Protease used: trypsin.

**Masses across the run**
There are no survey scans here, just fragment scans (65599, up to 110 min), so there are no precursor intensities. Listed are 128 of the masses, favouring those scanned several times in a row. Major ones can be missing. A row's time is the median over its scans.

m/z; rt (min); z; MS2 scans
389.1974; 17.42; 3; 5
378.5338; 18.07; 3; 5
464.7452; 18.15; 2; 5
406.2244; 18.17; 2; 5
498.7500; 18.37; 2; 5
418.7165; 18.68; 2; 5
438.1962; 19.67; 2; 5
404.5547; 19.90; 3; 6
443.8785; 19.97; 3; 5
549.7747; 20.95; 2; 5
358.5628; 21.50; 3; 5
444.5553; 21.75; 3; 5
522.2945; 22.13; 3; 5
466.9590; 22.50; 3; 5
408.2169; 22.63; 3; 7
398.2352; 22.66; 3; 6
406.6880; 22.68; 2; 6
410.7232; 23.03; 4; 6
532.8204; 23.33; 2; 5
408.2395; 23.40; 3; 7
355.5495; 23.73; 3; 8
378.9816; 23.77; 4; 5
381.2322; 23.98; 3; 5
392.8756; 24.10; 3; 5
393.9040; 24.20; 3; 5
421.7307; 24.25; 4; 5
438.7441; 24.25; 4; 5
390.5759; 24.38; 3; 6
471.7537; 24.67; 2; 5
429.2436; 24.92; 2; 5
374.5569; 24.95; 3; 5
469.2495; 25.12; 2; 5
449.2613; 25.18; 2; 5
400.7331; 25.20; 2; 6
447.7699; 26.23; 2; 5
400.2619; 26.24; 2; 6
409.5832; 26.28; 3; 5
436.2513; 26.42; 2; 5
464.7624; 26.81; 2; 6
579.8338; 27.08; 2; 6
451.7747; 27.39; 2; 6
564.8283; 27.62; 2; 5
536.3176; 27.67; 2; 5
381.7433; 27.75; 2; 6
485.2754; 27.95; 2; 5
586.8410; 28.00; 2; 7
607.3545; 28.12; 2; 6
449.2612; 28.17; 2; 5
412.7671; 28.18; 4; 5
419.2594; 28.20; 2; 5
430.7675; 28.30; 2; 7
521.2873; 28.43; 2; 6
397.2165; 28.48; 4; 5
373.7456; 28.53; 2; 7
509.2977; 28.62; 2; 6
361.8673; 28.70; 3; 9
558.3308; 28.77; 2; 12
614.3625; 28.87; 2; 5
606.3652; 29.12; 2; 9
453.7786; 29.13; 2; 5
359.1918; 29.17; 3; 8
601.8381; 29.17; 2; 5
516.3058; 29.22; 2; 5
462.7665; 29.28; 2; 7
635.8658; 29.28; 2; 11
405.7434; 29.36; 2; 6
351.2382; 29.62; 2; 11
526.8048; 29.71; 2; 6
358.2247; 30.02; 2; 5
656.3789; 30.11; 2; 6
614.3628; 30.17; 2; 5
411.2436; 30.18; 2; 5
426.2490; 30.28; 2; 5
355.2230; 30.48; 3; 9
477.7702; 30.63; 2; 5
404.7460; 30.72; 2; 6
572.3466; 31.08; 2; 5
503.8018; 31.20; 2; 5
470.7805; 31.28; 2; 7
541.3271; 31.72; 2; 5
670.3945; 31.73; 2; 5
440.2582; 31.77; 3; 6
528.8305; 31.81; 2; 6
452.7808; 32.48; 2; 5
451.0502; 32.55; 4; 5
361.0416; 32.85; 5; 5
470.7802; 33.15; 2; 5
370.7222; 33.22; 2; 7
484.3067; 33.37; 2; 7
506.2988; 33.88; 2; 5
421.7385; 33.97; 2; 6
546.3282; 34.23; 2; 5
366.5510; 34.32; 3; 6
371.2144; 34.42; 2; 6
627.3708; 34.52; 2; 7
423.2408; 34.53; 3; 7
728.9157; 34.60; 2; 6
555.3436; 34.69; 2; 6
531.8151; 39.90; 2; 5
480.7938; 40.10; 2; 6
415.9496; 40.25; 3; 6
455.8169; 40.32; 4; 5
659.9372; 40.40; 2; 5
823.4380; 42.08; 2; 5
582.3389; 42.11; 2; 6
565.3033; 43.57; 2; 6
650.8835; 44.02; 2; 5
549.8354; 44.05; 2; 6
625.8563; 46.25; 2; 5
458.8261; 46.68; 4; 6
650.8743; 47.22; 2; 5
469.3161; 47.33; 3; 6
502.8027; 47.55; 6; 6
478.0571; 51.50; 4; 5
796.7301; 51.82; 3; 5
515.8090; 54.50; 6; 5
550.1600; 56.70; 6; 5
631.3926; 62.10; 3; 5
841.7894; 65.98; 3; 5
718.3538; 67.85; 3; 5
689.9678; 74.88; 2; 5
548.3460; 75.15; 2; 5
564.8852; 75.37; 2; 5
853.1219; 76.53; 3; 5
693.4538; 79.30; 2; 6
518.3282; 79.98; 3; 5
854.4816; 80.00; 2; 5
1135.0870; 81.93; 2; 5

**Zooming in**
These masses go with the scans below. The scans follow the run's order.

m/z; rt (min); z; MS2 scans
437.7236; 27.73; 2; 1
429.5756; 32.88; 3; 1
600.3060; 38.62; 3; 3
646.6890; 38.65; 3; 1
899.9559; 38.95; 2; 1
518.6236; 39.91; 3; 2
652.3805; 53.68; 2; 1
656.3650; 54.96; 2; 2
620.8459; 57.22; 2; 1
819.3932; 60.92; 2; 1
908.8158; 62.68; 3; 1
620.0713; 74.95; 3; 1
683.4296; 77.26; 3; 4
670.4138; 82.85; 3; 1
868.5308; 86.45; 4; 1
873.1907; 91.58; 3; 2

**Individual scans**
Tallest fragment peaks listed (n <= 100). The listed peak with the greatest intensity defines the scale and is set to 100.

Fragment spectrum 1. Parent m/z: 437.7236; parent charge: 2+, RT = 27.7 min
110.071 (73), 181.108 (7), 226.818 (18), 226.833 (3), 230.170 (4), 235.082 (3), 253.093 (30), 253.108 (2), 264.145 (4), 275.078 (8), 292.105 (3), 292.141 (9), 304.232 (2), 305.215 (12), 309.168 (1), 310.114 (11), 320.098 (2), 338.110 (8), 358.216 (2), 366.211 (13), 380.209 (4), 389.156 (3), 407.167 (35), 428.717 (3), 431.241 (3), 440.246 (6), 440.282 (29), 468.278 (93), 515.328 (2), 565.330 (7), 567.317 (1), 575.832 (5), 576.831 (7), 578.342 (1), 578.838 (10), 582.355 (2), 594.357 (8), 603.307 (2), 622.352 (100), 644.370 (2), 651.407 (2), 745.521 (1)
Top candidate: no confident match

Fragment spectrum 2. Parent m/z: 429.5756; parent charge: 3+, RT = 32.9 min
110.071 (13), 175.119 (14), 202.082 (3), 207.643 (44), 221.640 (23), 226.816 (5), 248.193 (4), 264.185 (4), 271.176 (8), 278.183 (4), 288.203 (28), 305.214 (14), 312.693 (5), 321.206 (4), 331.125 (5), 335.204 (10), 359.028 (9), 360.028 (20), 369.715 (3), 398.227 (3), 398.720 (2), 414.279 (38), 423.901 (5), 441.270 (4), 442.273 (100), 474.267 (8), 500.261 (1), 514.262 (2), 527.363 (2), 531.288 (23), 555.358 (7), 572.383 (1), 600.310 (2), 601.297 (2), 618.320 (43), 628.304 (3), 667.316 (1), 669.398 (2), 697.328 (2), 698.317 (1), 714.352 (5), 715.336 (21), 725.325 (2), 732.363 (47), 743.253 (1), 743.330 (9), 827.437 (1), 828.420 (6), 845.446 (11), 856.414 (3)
Top candidate: [TMTpro]-HLNSGGELR
Match probability: 0.99
Other candidates: none
Marked peaks: y1 = 175.119, y2 = 288.203, y4 = 474.267, y5 = 531.288, y6 = 618.320, y7 = 732.363, y8 = 845.446, b1 = 442.273, b1^2+ = 221.640, b2 = 555.358, b2^2+ = 278.183, b3 = 669.398, b3^2+ = 335.204, b7^2+ = 500.261, y2-NH3 = 271.176, y5-NH3 = 514.262, y6-H2O = 600.310, y6-NH3 = 601.297, y7-H2O = 714.352, y7-NH3 = 715.336, y8-H2O = 827.437, y8-NH3 = 828.420, b4-H2O^2+ = 369.715, b5-H2O^2+ = 398.227, b5-NH3^2+ = 398.720, a1 = 414.279, a2 = 527.363, p-NH3^3+ = 423.901, int NS = 202.082, int SGGE = 331.125, H immonium = 110.071, intact tag = 305.214

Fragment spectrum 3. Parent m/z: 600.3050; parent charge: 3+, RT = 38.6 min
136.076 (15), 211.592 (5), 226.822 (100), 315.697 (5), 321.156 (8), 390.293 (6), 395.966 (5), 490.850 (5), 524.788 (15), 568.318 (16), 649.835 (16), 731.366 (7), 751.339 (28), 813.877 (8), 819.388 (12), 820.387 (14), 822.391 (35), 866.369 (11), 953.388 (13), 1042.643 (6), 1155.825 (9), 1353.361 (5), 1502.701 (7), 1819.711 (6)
Top candidate: [TMTpro]-RVSQASDSYYYR
Match probability: 0.90
Other candidates: none
Marked peaks: y5 = 751.339, y6 = 866.369, y7 = 953.388, b7^2+ = 524.788, b9^2+ = 649.835, b10^2+ = 731.366, y2-NH3 = 321.156, b3-NH3^2+ = 315.697, Y immonium = 136.076

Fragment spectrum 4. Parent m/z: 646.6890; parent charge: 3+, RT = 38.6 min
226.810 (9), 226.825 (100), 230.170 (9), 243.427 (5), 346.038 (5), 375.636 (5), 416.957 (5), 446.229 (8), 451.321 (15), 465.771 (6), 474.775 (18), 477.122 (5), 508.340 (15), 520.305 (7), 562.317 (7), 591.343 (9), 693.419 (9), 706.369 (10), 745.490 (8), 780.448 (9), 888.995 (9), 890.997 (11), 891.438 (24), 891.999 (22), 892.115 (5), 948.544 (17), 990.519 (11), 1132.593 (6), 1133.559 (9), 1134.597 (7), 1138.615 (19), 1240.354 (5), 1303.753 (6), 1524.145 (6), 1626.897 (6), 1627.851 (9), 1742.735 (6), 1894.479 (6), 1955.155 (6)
Top candidate: [TMTpro]-GSAADQGVPASGQGK[TMTpro]
Match probability: 0.99
Other candidates: none
Marked peaks: y1 = 451.321, y2 = 508.340, y4 = 693.419, y5 = 780.448, y7 = 948.544, y7^2+ = 474.775, b3 = 520.305, b4 = 591.343, b5 = 706.369, b7 = 891.438, b8 = 990.519, y7-H2O^2+ = 465.771

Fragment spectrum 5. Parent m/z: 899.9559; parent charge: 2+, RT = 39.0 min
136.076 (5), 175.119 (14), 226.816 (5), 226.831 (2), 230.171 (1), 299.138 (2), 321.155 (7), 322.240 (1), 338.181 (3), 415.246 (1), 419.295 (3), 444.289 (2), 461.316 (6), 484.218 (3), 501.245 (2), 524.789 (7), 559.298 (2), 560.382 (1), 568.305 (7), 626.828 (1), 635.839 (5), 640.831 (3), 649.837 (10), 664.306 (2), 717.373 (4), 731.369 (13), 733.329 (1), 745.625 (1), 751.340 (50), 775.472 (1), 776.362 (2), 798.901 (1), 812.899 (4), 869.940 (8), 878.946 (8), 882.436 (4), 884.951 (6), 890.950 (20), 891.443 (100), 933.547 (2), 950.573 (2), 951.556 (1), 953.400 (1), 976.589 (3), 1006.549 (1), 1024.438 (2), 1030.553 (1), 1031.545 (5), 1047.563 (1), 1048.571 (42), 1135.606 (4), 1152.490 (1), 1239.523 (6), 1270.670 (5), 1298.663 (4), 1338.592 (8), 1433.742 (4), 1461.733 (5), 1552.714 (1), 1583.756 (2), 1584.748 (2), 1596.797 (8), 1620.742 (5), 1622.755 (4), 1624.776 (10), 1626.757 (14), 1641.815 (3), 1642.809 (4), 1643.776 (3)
Same neutral mass as scan 3, at another charge and at about the same time. The peaks in common include that scan's b7^2+, b9^2+, b10^2+, y5 and y7.
Top candidate: [TMTpro]-RVSQASDSYYYR
Match probability: 0.99
Other candidates: none
Marked peaks: y1 = 175.119, y2 = 338.181, y3 = 501.245, y4 = 664.306, y5 = 751.340, y7 = 953.400, y8 = 1024.438, y9 = 1152.490, y10 = 1239.523, y11 = 1338.592, b1 = 461.316, b2 = 560.382, b4 = 775.472, b6 = 933.547, b7 = 1048.571, b7^2+ = 524.789, b8 = 1135.606, b8^2+ = 568.305, b9 = 1298.663, b9^2+ = 649.837, b10 = 1461.733, b10^2+ = 731.369, b11 = 1624.776, b11^2+ = 812.899, y2-NH3 = 321.155, y3-NH3 = 484.218, y5-H2O = 733.329, b7-H2O = 1030.553, b7-NH3 = 1031.545, b8-H2O^2+ = 559.298, b9-H2O^2+ = 640.831, a9 = 1270.670, a10 = 1433.742, a11 = 1596.797, p-H2O^2+ = 890.950, p-NH3^2+ = 891.443, Y immonium = 136.076

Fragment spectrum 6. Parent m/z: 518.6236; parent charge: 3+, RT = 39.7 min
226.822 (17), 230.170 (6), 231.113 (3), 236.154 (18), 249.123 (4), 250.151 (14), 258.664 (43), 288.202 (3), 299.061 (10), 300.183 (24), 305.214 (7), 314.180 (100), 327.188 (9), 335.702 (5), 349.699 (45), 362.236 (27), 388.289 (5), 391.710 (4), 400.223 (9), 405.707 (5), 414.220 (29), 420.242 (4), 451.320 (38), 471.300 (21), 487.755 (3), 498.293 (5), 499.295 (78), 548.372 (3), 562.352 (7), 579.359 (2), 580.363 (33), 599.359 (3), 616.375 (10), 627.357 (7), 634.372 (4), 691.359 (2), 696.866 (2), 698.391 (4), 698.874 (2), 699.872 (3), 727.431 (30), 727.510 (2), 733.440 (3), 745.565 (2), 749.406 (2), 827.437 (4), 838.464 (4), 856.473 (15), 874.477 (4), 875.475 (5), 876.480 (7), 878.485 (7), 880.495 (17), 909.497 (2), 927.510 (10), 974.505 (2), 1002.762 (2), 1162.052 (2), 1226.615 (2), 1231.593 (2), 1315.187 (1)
Top candidate: [TMTpro]-GHQAEFEK[TMTpro]
Match probability: 0.99
Other candidates: none
Marked peaks: y1 = 451.320, y2 = 580.363, y3 = 727.431, y4 = 856.473, y5 = 927.510, b1 = 362.236, b2 = 499.295, b2^2+ = 250.151, b3 = 627.357, b3^2+ = 314.180, b4 = 698.391, b4^2+ = 349.699, b5 = 827.437, b5^2+ = 414.220, b6 = 974.505, b6^2+ = 487.755, y2-H2O = 562.352, y4-H2O = 838.464, y5-H2O = 909.497, b5-NH3^2+ = 405.707, a2 = 471.300, a3 = 599.359, intact tag = 305.214

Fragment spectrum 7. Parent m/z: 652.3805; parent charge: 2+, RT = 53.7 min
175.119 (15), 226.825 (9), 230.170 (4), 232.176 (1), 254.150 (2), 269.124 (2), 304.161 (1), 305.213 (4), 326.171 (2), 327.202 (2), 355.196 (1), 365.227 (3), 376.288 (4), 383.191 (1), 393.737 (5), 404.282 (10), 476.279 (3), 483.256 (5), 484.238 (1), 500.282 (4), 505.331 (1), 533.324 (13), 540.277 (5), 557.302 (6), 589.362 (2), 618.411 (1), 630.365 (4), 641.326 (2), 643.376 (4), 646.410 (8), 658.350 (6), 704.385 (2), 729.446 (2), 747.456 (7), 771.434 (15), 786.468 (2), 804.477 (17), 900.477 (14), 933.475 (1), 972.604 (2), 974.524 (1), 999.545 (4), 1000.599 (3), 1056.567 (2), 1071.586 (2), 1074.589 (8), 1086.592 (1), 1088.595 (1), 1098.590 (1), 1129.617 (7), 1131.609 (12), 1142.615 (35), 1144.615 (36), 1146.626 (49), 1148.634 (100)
Top candidate: [TMTpro]-VEITGPVER
Match probability: 0.99
Other candidates: none
Marked peaks: y1 = 175.119, y2 = 304.161, y4 = 500.282, y5 = 557.302, y6 = 658.350, y7 = 771.434, y8 = 900.477, b1 = 404.282, b2 = 533.324, b3 = 646.410, b4 = 747.456, b5 = 804.477, b7 = 1000.599, y4-NH3 = 483.256, y5-NH3 = 540.277, y6-NH3 = 641.326, b4-H2O = 729.446, b5-H2O = 786.468, a1 = 376.288, a2 = 505.331, a3 = 618.411, a7 = 972.604, p-H2O^2+ = 643.376, int GPV = 254.150, int PVE = 326.171, int TGPV = 355.196, int GPVE = 383.191, intact tag = 305.213

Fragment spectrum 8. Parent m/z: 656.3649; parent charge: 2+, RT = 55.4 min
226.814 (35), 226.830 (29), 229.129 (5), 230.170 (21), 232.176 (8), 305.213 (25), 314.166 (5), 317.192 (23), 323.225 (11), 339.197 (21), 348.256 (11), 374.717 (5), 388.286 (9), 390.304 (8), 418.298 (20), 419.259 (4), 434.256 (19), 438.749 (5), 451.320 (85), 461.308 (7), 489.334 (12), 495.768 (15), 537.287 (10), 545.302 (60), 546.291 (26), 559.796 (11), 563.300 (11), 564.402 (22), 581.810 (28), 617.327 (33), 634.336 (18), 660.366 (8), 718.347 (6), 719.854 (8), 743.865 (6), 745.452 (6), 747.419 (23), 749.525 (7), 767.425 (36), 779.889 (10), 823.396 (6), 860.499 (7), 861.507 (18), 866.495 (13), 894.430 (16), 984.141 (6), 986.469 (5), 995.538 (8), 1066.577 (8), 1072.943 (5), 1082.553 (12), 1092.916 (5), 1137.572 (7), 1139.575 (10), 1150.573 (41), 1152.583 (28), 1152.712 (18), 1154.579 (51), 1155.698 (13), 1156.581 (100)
Top candidate: [TMTpro]-IAYN[Deamidated]VEAAR
Match probability: 0.99
Other candidates: none
Marked peaks: y3 = 317.192, y5 = 545.302, y7 = 823.396, y8 = 894.430, b1 = 418.298, b2 = 489.334, b4 = 767.425, b5 = 866.495, b6 = 995.538, b7 = 1066.577, y2-NH3 = 229.129, a1 = 390.304, intact tag = 305.213

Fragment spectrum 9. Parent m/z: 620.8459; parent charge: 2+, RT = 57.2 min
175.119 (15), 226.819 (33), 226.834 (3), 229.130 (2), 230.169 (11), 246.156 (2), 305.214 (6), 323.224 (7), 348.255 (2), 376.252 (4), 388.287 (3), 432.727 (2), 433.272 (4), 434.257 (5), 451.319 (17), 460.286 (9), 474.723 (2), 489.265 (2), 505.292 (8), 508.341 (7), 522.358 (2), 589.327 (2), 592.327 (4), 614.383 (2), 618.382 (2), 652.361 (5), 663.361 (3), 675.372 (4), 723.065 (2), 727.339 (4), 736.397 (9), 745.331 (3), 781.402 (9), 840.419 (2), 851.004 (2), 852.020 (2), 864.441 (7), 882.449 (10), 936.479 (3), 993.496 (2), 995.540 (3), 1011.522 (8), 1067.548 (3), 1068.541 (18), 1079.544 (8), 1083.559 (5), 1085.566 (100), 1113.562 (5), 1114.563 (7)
Top candidate: [TMTpro]-AEFETLAR
Match probability: 0.99
Other candidates: none
Marked peaks: y1 = 175.119, y2 = 246.156, y4 = 460.286, y5 = 589.327, y6 = 736.397, b1 = 376.252, b2 = 505.292, b3 = 652.361, b4 = 781.402, b5 = 882.449, b6 = 995.540, y2-NH3 = 229.130, b5-H2O = 864.441, a1 = 348.255, intact tag = 305.214

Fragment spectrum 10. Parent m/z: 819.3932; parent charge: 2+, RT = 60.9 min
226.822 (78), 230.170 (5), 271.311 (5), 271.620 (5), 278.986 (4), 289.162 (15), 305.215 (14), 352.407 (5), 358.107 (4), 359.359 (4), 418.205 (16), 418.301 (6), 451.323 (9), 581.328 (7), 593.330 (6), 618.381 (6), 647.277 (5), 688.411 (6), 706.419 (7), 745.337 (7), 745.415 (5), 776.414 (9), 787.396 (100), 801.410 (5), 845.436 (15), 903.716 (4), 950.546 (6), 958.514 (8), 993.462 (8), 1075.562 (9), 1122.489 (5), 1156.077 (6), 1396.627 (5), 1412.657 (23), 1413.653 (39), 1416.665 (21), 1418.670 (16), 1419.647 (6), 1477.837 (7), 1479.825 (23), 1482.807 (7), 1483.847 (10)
Top candidate: [TMTpro]-FEYTLM[Oxidation]DENR
Match probability: 0.90
Other candidates: none
Marked peaks: y2 = 289.162, y3 = 418.205, b2 = 581.328, b4 = 845.436, b5 = 958.514, y8-CH4SO = 993.462, p-CH4SO^2+ = 787.396, intact tag = 305.215

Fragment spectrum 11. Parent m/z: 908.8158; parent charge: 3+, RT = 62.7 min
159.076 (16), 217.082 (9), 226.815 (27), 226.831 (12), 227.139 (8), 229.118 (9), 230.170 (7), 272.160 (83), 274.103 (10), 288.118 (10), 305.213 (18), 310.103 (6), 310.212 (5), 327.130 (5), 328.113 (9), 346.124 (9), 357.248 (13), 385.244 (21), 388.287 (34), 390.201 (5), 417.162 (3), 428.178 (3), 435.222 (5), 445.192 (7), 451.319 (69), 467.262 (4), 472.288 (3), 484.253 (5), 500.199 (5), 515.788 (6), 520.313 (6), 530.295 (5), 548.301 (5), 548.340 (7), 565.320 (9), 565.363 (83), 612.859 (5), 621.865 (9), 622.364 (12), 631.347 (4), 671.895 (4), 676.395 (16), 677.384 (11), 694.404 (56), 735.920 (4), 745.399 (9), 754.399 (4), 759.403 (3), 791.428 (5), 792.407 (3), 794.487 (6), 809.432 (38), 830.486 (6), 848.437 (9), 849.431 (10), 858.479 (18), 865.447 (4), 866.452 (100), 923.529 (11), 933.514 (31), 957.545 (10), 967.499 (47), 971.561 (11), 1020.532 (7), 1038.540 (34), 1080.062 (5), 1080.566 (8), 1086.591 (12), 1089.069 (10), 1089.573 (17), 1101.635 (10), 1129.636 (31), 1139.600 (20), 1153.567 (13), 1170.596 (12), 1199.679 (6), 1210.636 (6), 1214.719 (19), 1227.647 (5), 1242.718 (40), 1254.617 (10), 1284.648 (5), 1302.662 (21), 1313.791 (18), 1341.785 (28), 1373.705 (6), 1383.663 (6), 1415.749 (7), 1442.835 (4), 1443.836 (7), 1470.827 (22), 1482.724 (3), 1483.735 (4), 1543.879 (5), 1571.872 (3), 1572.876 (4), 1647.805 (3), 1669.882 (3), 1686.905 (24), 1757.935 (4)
Top candidate: TGLLYTQRPVIVETDATGDENK[TMTpro]
Match probability: 0.99
Other candidates: none
Marked peaks: y1 = 451.319, y2 = 565.363, y3 = 694.404, y4 = 809.432, y5 = 866.452, y6 = 967.499, y6^2+ = 484.253, y7 = 1038.540, y8 = 1153.567, y9 = 1254.617, y10 = 1383.663, y11 = 1482.724, y17^2+ = 1089.069, y18^2+ = 1170.596, b2 = 159.076, b3 = 272.160, b4 = 385.244, b5 = 548.301, b8 = 933.514, b8^2+ = 467.262, b9^2+ = 515.788, b10 = 1129.636, b10^2+ = 565.320, b11 = 1242.718, b11^2+ = 621.865, b12 = 1341.785, b13 = 1470.827, b13^2+ = 735.920, b14 = 1571.872, b15 = 1686.905, b16 = 1757.935, y2-NH3 = 548.340, y3-H2O = 676.395, y3-NH3 = 677.384, y4-H2O = 791.428, y4-NH3 = 792.407, y5-H2O = 848.437, y5-NH3 = 849.431, y7-H2O = 1020.532, y17-H2O^2+ = 1080.062, b5-H2O = 530.295, b6-H2O = 631.347, b7-H2O = 759.403, b11-H2O^2+ = 612.859, b15-NH3 = 1669.882, a4 = 357.248, a5 = 520.313, a10 = 1101.635, a11 = 1214.719, a12 = 1313.791, a13 = 1442.835, a14 = 1543.879, int TD = 217.082, int VE = 229.118, int TGD = 274.103, int TDA = 288.118, int PVI = 310.212, int ETD-H2O = 328.113, int ETD = 346.124, int ETDA = 417.162, int VETD = 445.192, intact tag = 305.213, b11^2+ iso1 = 622.364, y17-H2O^2+ iso1 = 1080.566, y17^2+ iso1 = 1089.573, a13 iso1 = 1443.836, y11 iso1 = 1483.735, b14 iso1 = 1572.876

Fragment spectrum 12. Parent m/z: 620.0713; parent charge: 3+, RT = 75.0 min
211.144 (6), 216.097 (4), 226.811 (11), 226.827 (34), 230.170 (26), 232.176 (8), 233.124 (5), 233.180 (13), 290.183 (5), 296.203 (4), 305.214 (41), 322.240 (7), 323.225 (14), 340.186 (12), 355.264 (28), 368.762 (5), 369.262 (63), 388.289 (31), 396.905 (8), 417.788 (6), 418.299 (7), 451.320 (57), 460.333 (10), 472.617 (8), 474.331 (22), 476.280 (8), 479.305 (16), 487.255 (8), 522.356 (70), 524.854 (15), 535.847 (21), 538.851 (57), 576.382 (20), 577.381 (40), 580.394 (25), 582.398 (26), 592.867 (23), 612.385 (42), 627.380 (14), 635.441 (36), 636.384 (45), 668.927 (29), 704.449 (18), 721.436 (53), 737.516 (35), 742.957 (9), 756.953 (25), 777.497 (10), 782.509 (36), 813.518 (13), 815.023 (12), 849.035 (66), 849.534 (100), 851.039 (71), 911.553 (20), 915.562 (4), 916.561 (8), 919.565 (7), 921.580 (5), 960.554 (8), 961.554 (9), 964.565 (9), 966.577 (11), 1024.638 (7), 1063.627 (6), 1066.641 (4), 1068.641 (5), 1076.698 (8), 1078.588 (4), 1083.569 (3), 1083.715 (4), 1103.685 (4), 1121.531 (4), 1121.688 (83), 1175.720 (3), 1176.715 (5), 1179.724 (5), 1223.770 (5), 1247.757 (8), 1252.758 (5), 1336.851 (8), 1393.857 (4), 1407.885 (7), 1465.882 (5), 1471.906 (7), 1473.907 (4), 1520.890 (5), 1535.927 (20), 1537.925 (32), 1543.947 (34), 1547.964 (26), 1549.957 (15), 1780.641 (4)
Top candidate: [TMTpro]-K[TMTpro]PLEFLAK[TMTpro]
Match probability: 0.99
Other candidates: none
Marked peaks: y1 = 451.320, y2 = 522.356, y3 = 635.441, y4 = 782.509, y5 = 911.553, y6 = 1024.638, y7 = 1121.688, b1 = 737.516, b1^2+ = 369.262, b2^2+ = 417.788, b3^2+ = 474.331, b4 = 1076.698, b4^2+ = 538.851, b5 = 1223.770, b5^2+ = 612.385, b6 = 1336.851, b6^2+ = 668.927, b7 = 1407.885, b7^2+ = 704.449, y7-H2O = 1103.685, int PLE = 340.186, int PLEF = 487.255, intact tag = 305.214

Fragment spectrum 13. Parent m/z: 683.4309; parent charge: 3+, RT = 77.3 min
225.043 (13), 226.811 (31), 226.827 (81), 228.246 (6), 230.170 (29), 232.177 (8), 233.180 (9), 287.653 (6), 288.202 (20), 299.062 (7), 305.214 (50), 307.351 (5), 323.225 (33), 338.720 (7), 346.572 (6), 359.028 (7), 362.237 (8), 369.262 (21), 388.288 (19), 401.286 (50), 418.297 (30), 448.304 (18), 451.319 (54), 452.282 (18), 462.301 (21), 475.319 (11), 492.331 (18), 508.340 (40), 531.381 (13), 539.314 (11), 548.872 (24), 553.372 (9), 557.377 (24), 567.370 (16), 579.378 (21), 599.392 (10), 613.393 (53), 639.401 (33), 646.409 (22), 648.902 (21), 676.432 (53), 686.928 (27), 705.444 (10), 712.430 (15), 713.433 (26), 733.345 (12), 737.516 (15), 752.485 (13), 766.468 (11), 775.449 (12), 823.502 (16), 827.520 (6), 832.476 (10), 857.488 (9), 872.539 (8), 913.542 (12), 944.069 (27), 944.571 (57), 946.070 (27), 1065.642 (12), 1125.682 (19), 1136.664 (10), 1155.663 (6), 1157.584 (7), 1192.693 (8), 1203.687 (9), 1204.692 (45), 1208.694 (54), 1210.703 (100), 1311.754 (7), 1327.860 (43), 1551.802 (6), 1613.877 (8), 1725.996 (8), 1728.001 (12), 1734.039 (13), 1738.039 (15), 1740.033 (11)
Top candidate: [TMTpro]-K[TMTpro]VFLEFPAGK[TMTpro]
Match probability: 0.99
Other candidates: none
Marked peaks: y1 = 451.319, y2 = 508.340, y3 = 579.378, y4 = 676.432, y4^2+ = 338.720, y5 = 823.502, y9 = 1311.754, b1 = 737.516, b1^2+ = 369.262, b3^2+ = 492.331, b4^2+ = 548.872, b5^2+ = 613.393, b6^2+ = 686.928, intact tag = 305.214

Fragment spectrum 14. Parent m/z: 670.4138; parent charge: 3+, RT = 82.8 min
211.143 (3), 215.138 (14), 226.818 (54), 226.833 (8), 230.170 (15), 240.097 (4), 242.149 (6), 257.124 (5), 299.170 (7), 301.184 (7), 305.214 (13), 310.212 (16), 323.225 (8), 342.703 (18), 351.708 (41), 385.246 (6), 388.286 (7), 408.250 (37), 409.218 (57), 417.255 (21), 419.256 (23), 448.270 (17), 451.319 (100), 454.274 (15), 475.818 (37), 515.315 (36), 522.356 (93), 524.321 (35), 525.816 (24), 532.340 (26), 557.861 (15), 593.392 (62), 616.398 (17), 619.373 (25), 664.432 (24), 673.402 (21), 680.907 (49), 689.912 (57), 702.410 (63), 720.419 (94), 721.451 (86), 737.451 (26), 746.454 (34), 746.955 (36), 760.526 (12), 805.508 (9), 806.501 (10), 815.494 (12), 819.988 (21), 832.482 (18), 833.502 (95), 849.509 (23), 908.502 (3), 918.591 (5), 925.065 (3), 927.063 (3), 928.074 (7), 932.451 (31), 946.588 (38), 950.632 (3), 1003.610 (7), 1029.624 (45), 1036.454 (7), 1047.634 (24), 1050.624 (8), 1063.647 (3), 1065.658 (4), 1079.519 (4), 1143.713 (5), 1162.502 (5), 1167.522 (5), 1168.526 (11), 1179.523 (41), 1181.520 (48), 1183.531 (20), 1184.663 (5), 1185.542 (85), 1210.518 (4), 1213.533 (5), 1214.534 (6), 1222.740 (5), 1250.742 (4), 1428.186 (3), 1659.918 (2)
Top candidate: [TMTpro]-NISTLLTLQGAAAK[TMTpro]
Match probability: 0.99
Other candidates: none
Marked peaks: y1 = 451.319, y2 = 522.356, y3 = 593.392, y4 = 664.432, y5 = 721.451, y6 = 849.509, y8 = 1063.647, b1 = 419.256, b2 = 532.340, b3 = 619.373, b4 = 720.419, b5 = 833.502, b6 = 946.588, b7 = 1047.634, y6-NH3 = 832.482, b2-NH3 = 515.315, b4-H2O = 702.410, b5-H2O = 815.494, b7-H2O = 1029.624, a5 = 805.508, a6 = 918.591, int TL = 215.138, int LQ = 242.149, int QGA = 257.124, int LQG = 299.170, intact tag = 305.214

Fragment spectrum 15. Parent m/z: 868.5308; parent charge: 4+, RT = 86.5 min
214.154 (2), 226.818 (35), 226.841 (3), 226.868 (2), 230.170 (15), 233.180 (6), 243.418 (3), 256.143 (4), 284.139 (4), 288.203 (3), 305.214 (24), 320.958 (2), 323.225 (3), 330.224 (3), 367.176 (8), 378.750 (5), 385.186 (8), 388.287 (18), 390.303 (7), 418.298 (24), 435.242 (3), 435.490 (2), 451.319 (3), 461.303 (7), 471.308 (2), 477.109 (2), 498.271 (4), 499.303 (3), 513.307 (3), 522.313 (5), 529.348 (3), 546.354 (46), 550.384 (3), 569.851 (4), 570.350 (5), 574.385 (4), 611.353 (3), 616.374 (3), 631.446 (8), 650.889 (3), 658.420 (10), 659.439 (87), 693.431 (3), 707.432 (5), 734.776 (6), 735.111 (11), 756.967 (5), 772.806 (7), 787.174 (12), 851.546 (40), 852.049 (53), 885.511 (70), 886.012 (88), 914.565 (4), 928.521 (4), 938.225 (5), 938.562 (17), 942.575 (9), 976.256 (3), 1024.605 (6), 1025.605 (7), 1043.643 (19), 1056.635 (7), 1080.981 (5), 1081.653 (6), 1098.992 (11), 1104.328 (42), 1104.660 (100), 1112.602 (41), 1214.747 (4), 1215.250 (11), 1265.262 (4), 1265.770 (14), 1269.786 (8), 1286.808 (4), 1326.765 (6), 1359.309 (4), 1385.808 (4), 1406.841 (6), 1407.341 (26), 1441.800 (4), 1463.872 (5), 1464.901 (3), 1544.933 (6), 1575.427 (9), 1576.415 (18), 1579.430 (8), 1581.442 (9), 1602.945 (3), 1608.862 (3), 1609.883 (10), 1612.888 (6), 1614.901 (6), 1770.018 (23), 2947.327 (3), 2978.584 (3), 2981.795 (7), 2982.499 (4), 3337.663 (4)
Top candidate: [TMTpro]-LQLPWTILK[TMTpro]PAGK[TMTpro]PSNPTSQLIR
Match probability: 0.99
Other candidates: none
Marked peaks: y2 = 288.203, y4 = 529.348, y5 = 616.374, y8 = 928.521, y10 = 1112.602, y14 = 1770.018, y14^2+ = 885.511, y15^3+ = 734.776, y17^2+ = 1214.747, y18^2+ = 1265.262, y20^2+ = 1406.841, y20^3+ = 938.225, b1 = 418.298, b2 = 546.354, b3 = 659.439, b5 = 942.575, b8 = 1269.786, b9^2+ = 851.546, b13^3+ = 787.174, b6-H2O = 1025.605, a1 = 390.303, a3 = 631.446, int PWT-H2O = 367.176, int PWT = 385.186, int LPWT = 498.271, int PWTIL = 611.353, int K[TMTpro]PAG = 658.420, intact tag = 305.214, y15^3+ iso1 = 735.111, b9^2+ iso1 = 852.049, y14^2+ iso1 = 886.012, y17^2+ iso1 = 1215.250

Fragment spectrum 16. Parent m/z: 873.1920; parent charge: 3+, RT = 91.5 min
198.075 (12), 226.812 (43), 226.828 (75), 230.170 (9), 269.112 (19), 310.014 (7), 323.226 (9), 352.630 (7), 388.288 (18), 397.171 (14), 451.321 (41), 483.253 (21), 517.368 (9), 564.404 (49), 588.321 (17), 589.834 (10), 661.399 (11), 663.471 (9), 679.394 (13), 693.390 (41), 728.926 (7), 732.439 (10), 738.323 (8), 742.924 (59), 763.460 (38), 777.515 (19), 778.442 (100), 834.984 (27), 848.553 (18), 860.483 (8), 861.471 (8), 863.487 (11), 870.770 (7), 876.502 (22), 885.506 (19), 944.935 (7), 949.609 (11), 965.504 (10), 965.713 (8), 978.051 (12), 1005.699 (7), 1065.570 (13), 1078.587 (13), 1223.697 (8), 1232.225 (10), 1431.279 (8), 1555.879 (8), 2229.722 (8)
Top candidate: [TMTpro]-YPREDLPPLVALTANVLK[TMTpro]
Match probability: 0.99
Other candidates: none
Marked peaks: y1 = 451.321, y2 = 564.404, y3 = 663.471, y4 = 777.515, y5 = 848.553, y6 = 949.609, b5 = 965.504, b5^2+ = 483.253, b6 = 1078.587, b7^2+ = 588.321, b9^2+ = 693.390, b10^2+ = 742.924, b11 = 1555.879, b11^2+ = 778.442, b12^2+ = 834.984, b13^2+ = 885.506, b15^2+ = 978.051, b13-H2O^2+ = 876.502

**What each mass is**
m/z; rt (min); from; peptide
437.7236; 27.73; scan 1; not assigned
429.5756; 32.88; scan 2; [TMTpro]-HLNSGGELR
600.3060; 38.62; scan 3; [TMTpro]-RVSQASDSYYYR
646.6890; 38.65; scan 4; [TMTpro]-GSAADQGVPASGQGK[TMTpro]
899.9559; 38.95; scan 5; [TMTpro]-RVSQASDSYYYR
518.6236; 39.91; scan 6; [TMTpro]-GHQAEFEK[TMTpro]
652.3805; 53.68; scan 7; [TMTpro]-VEITGPVER
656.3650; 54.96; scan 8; [TMTpro]-IAYN[Deamidated]VEAAR
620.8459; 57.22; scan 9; [TMTpro]-AEFETLAR
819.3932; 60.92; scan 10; [TMTpro]-FEYTLM[Oxidation]DENR
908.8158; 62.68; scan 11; TGLLYTQRPVIVETDATGDENK[TMTpro]
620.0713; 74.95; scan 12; [TMTpro]-K[TMTpro]PLEFLAK[TMTpro]
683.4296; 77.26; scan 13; [TMTpro]-K[TMTpro]VFLEFPAGK[TMTpro]
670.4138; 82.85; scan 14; [TMTpro]-NISTLLTLQGAAAK[TMTpro]
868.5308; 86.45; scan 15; [TMTpro]-LQLPWTILK[TMTpro]PAGK[TMTpro]PSNPTSQLIR
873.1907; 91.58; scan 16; [TMTpro]-YPREDLPPLVALTANVLK[TMTpro]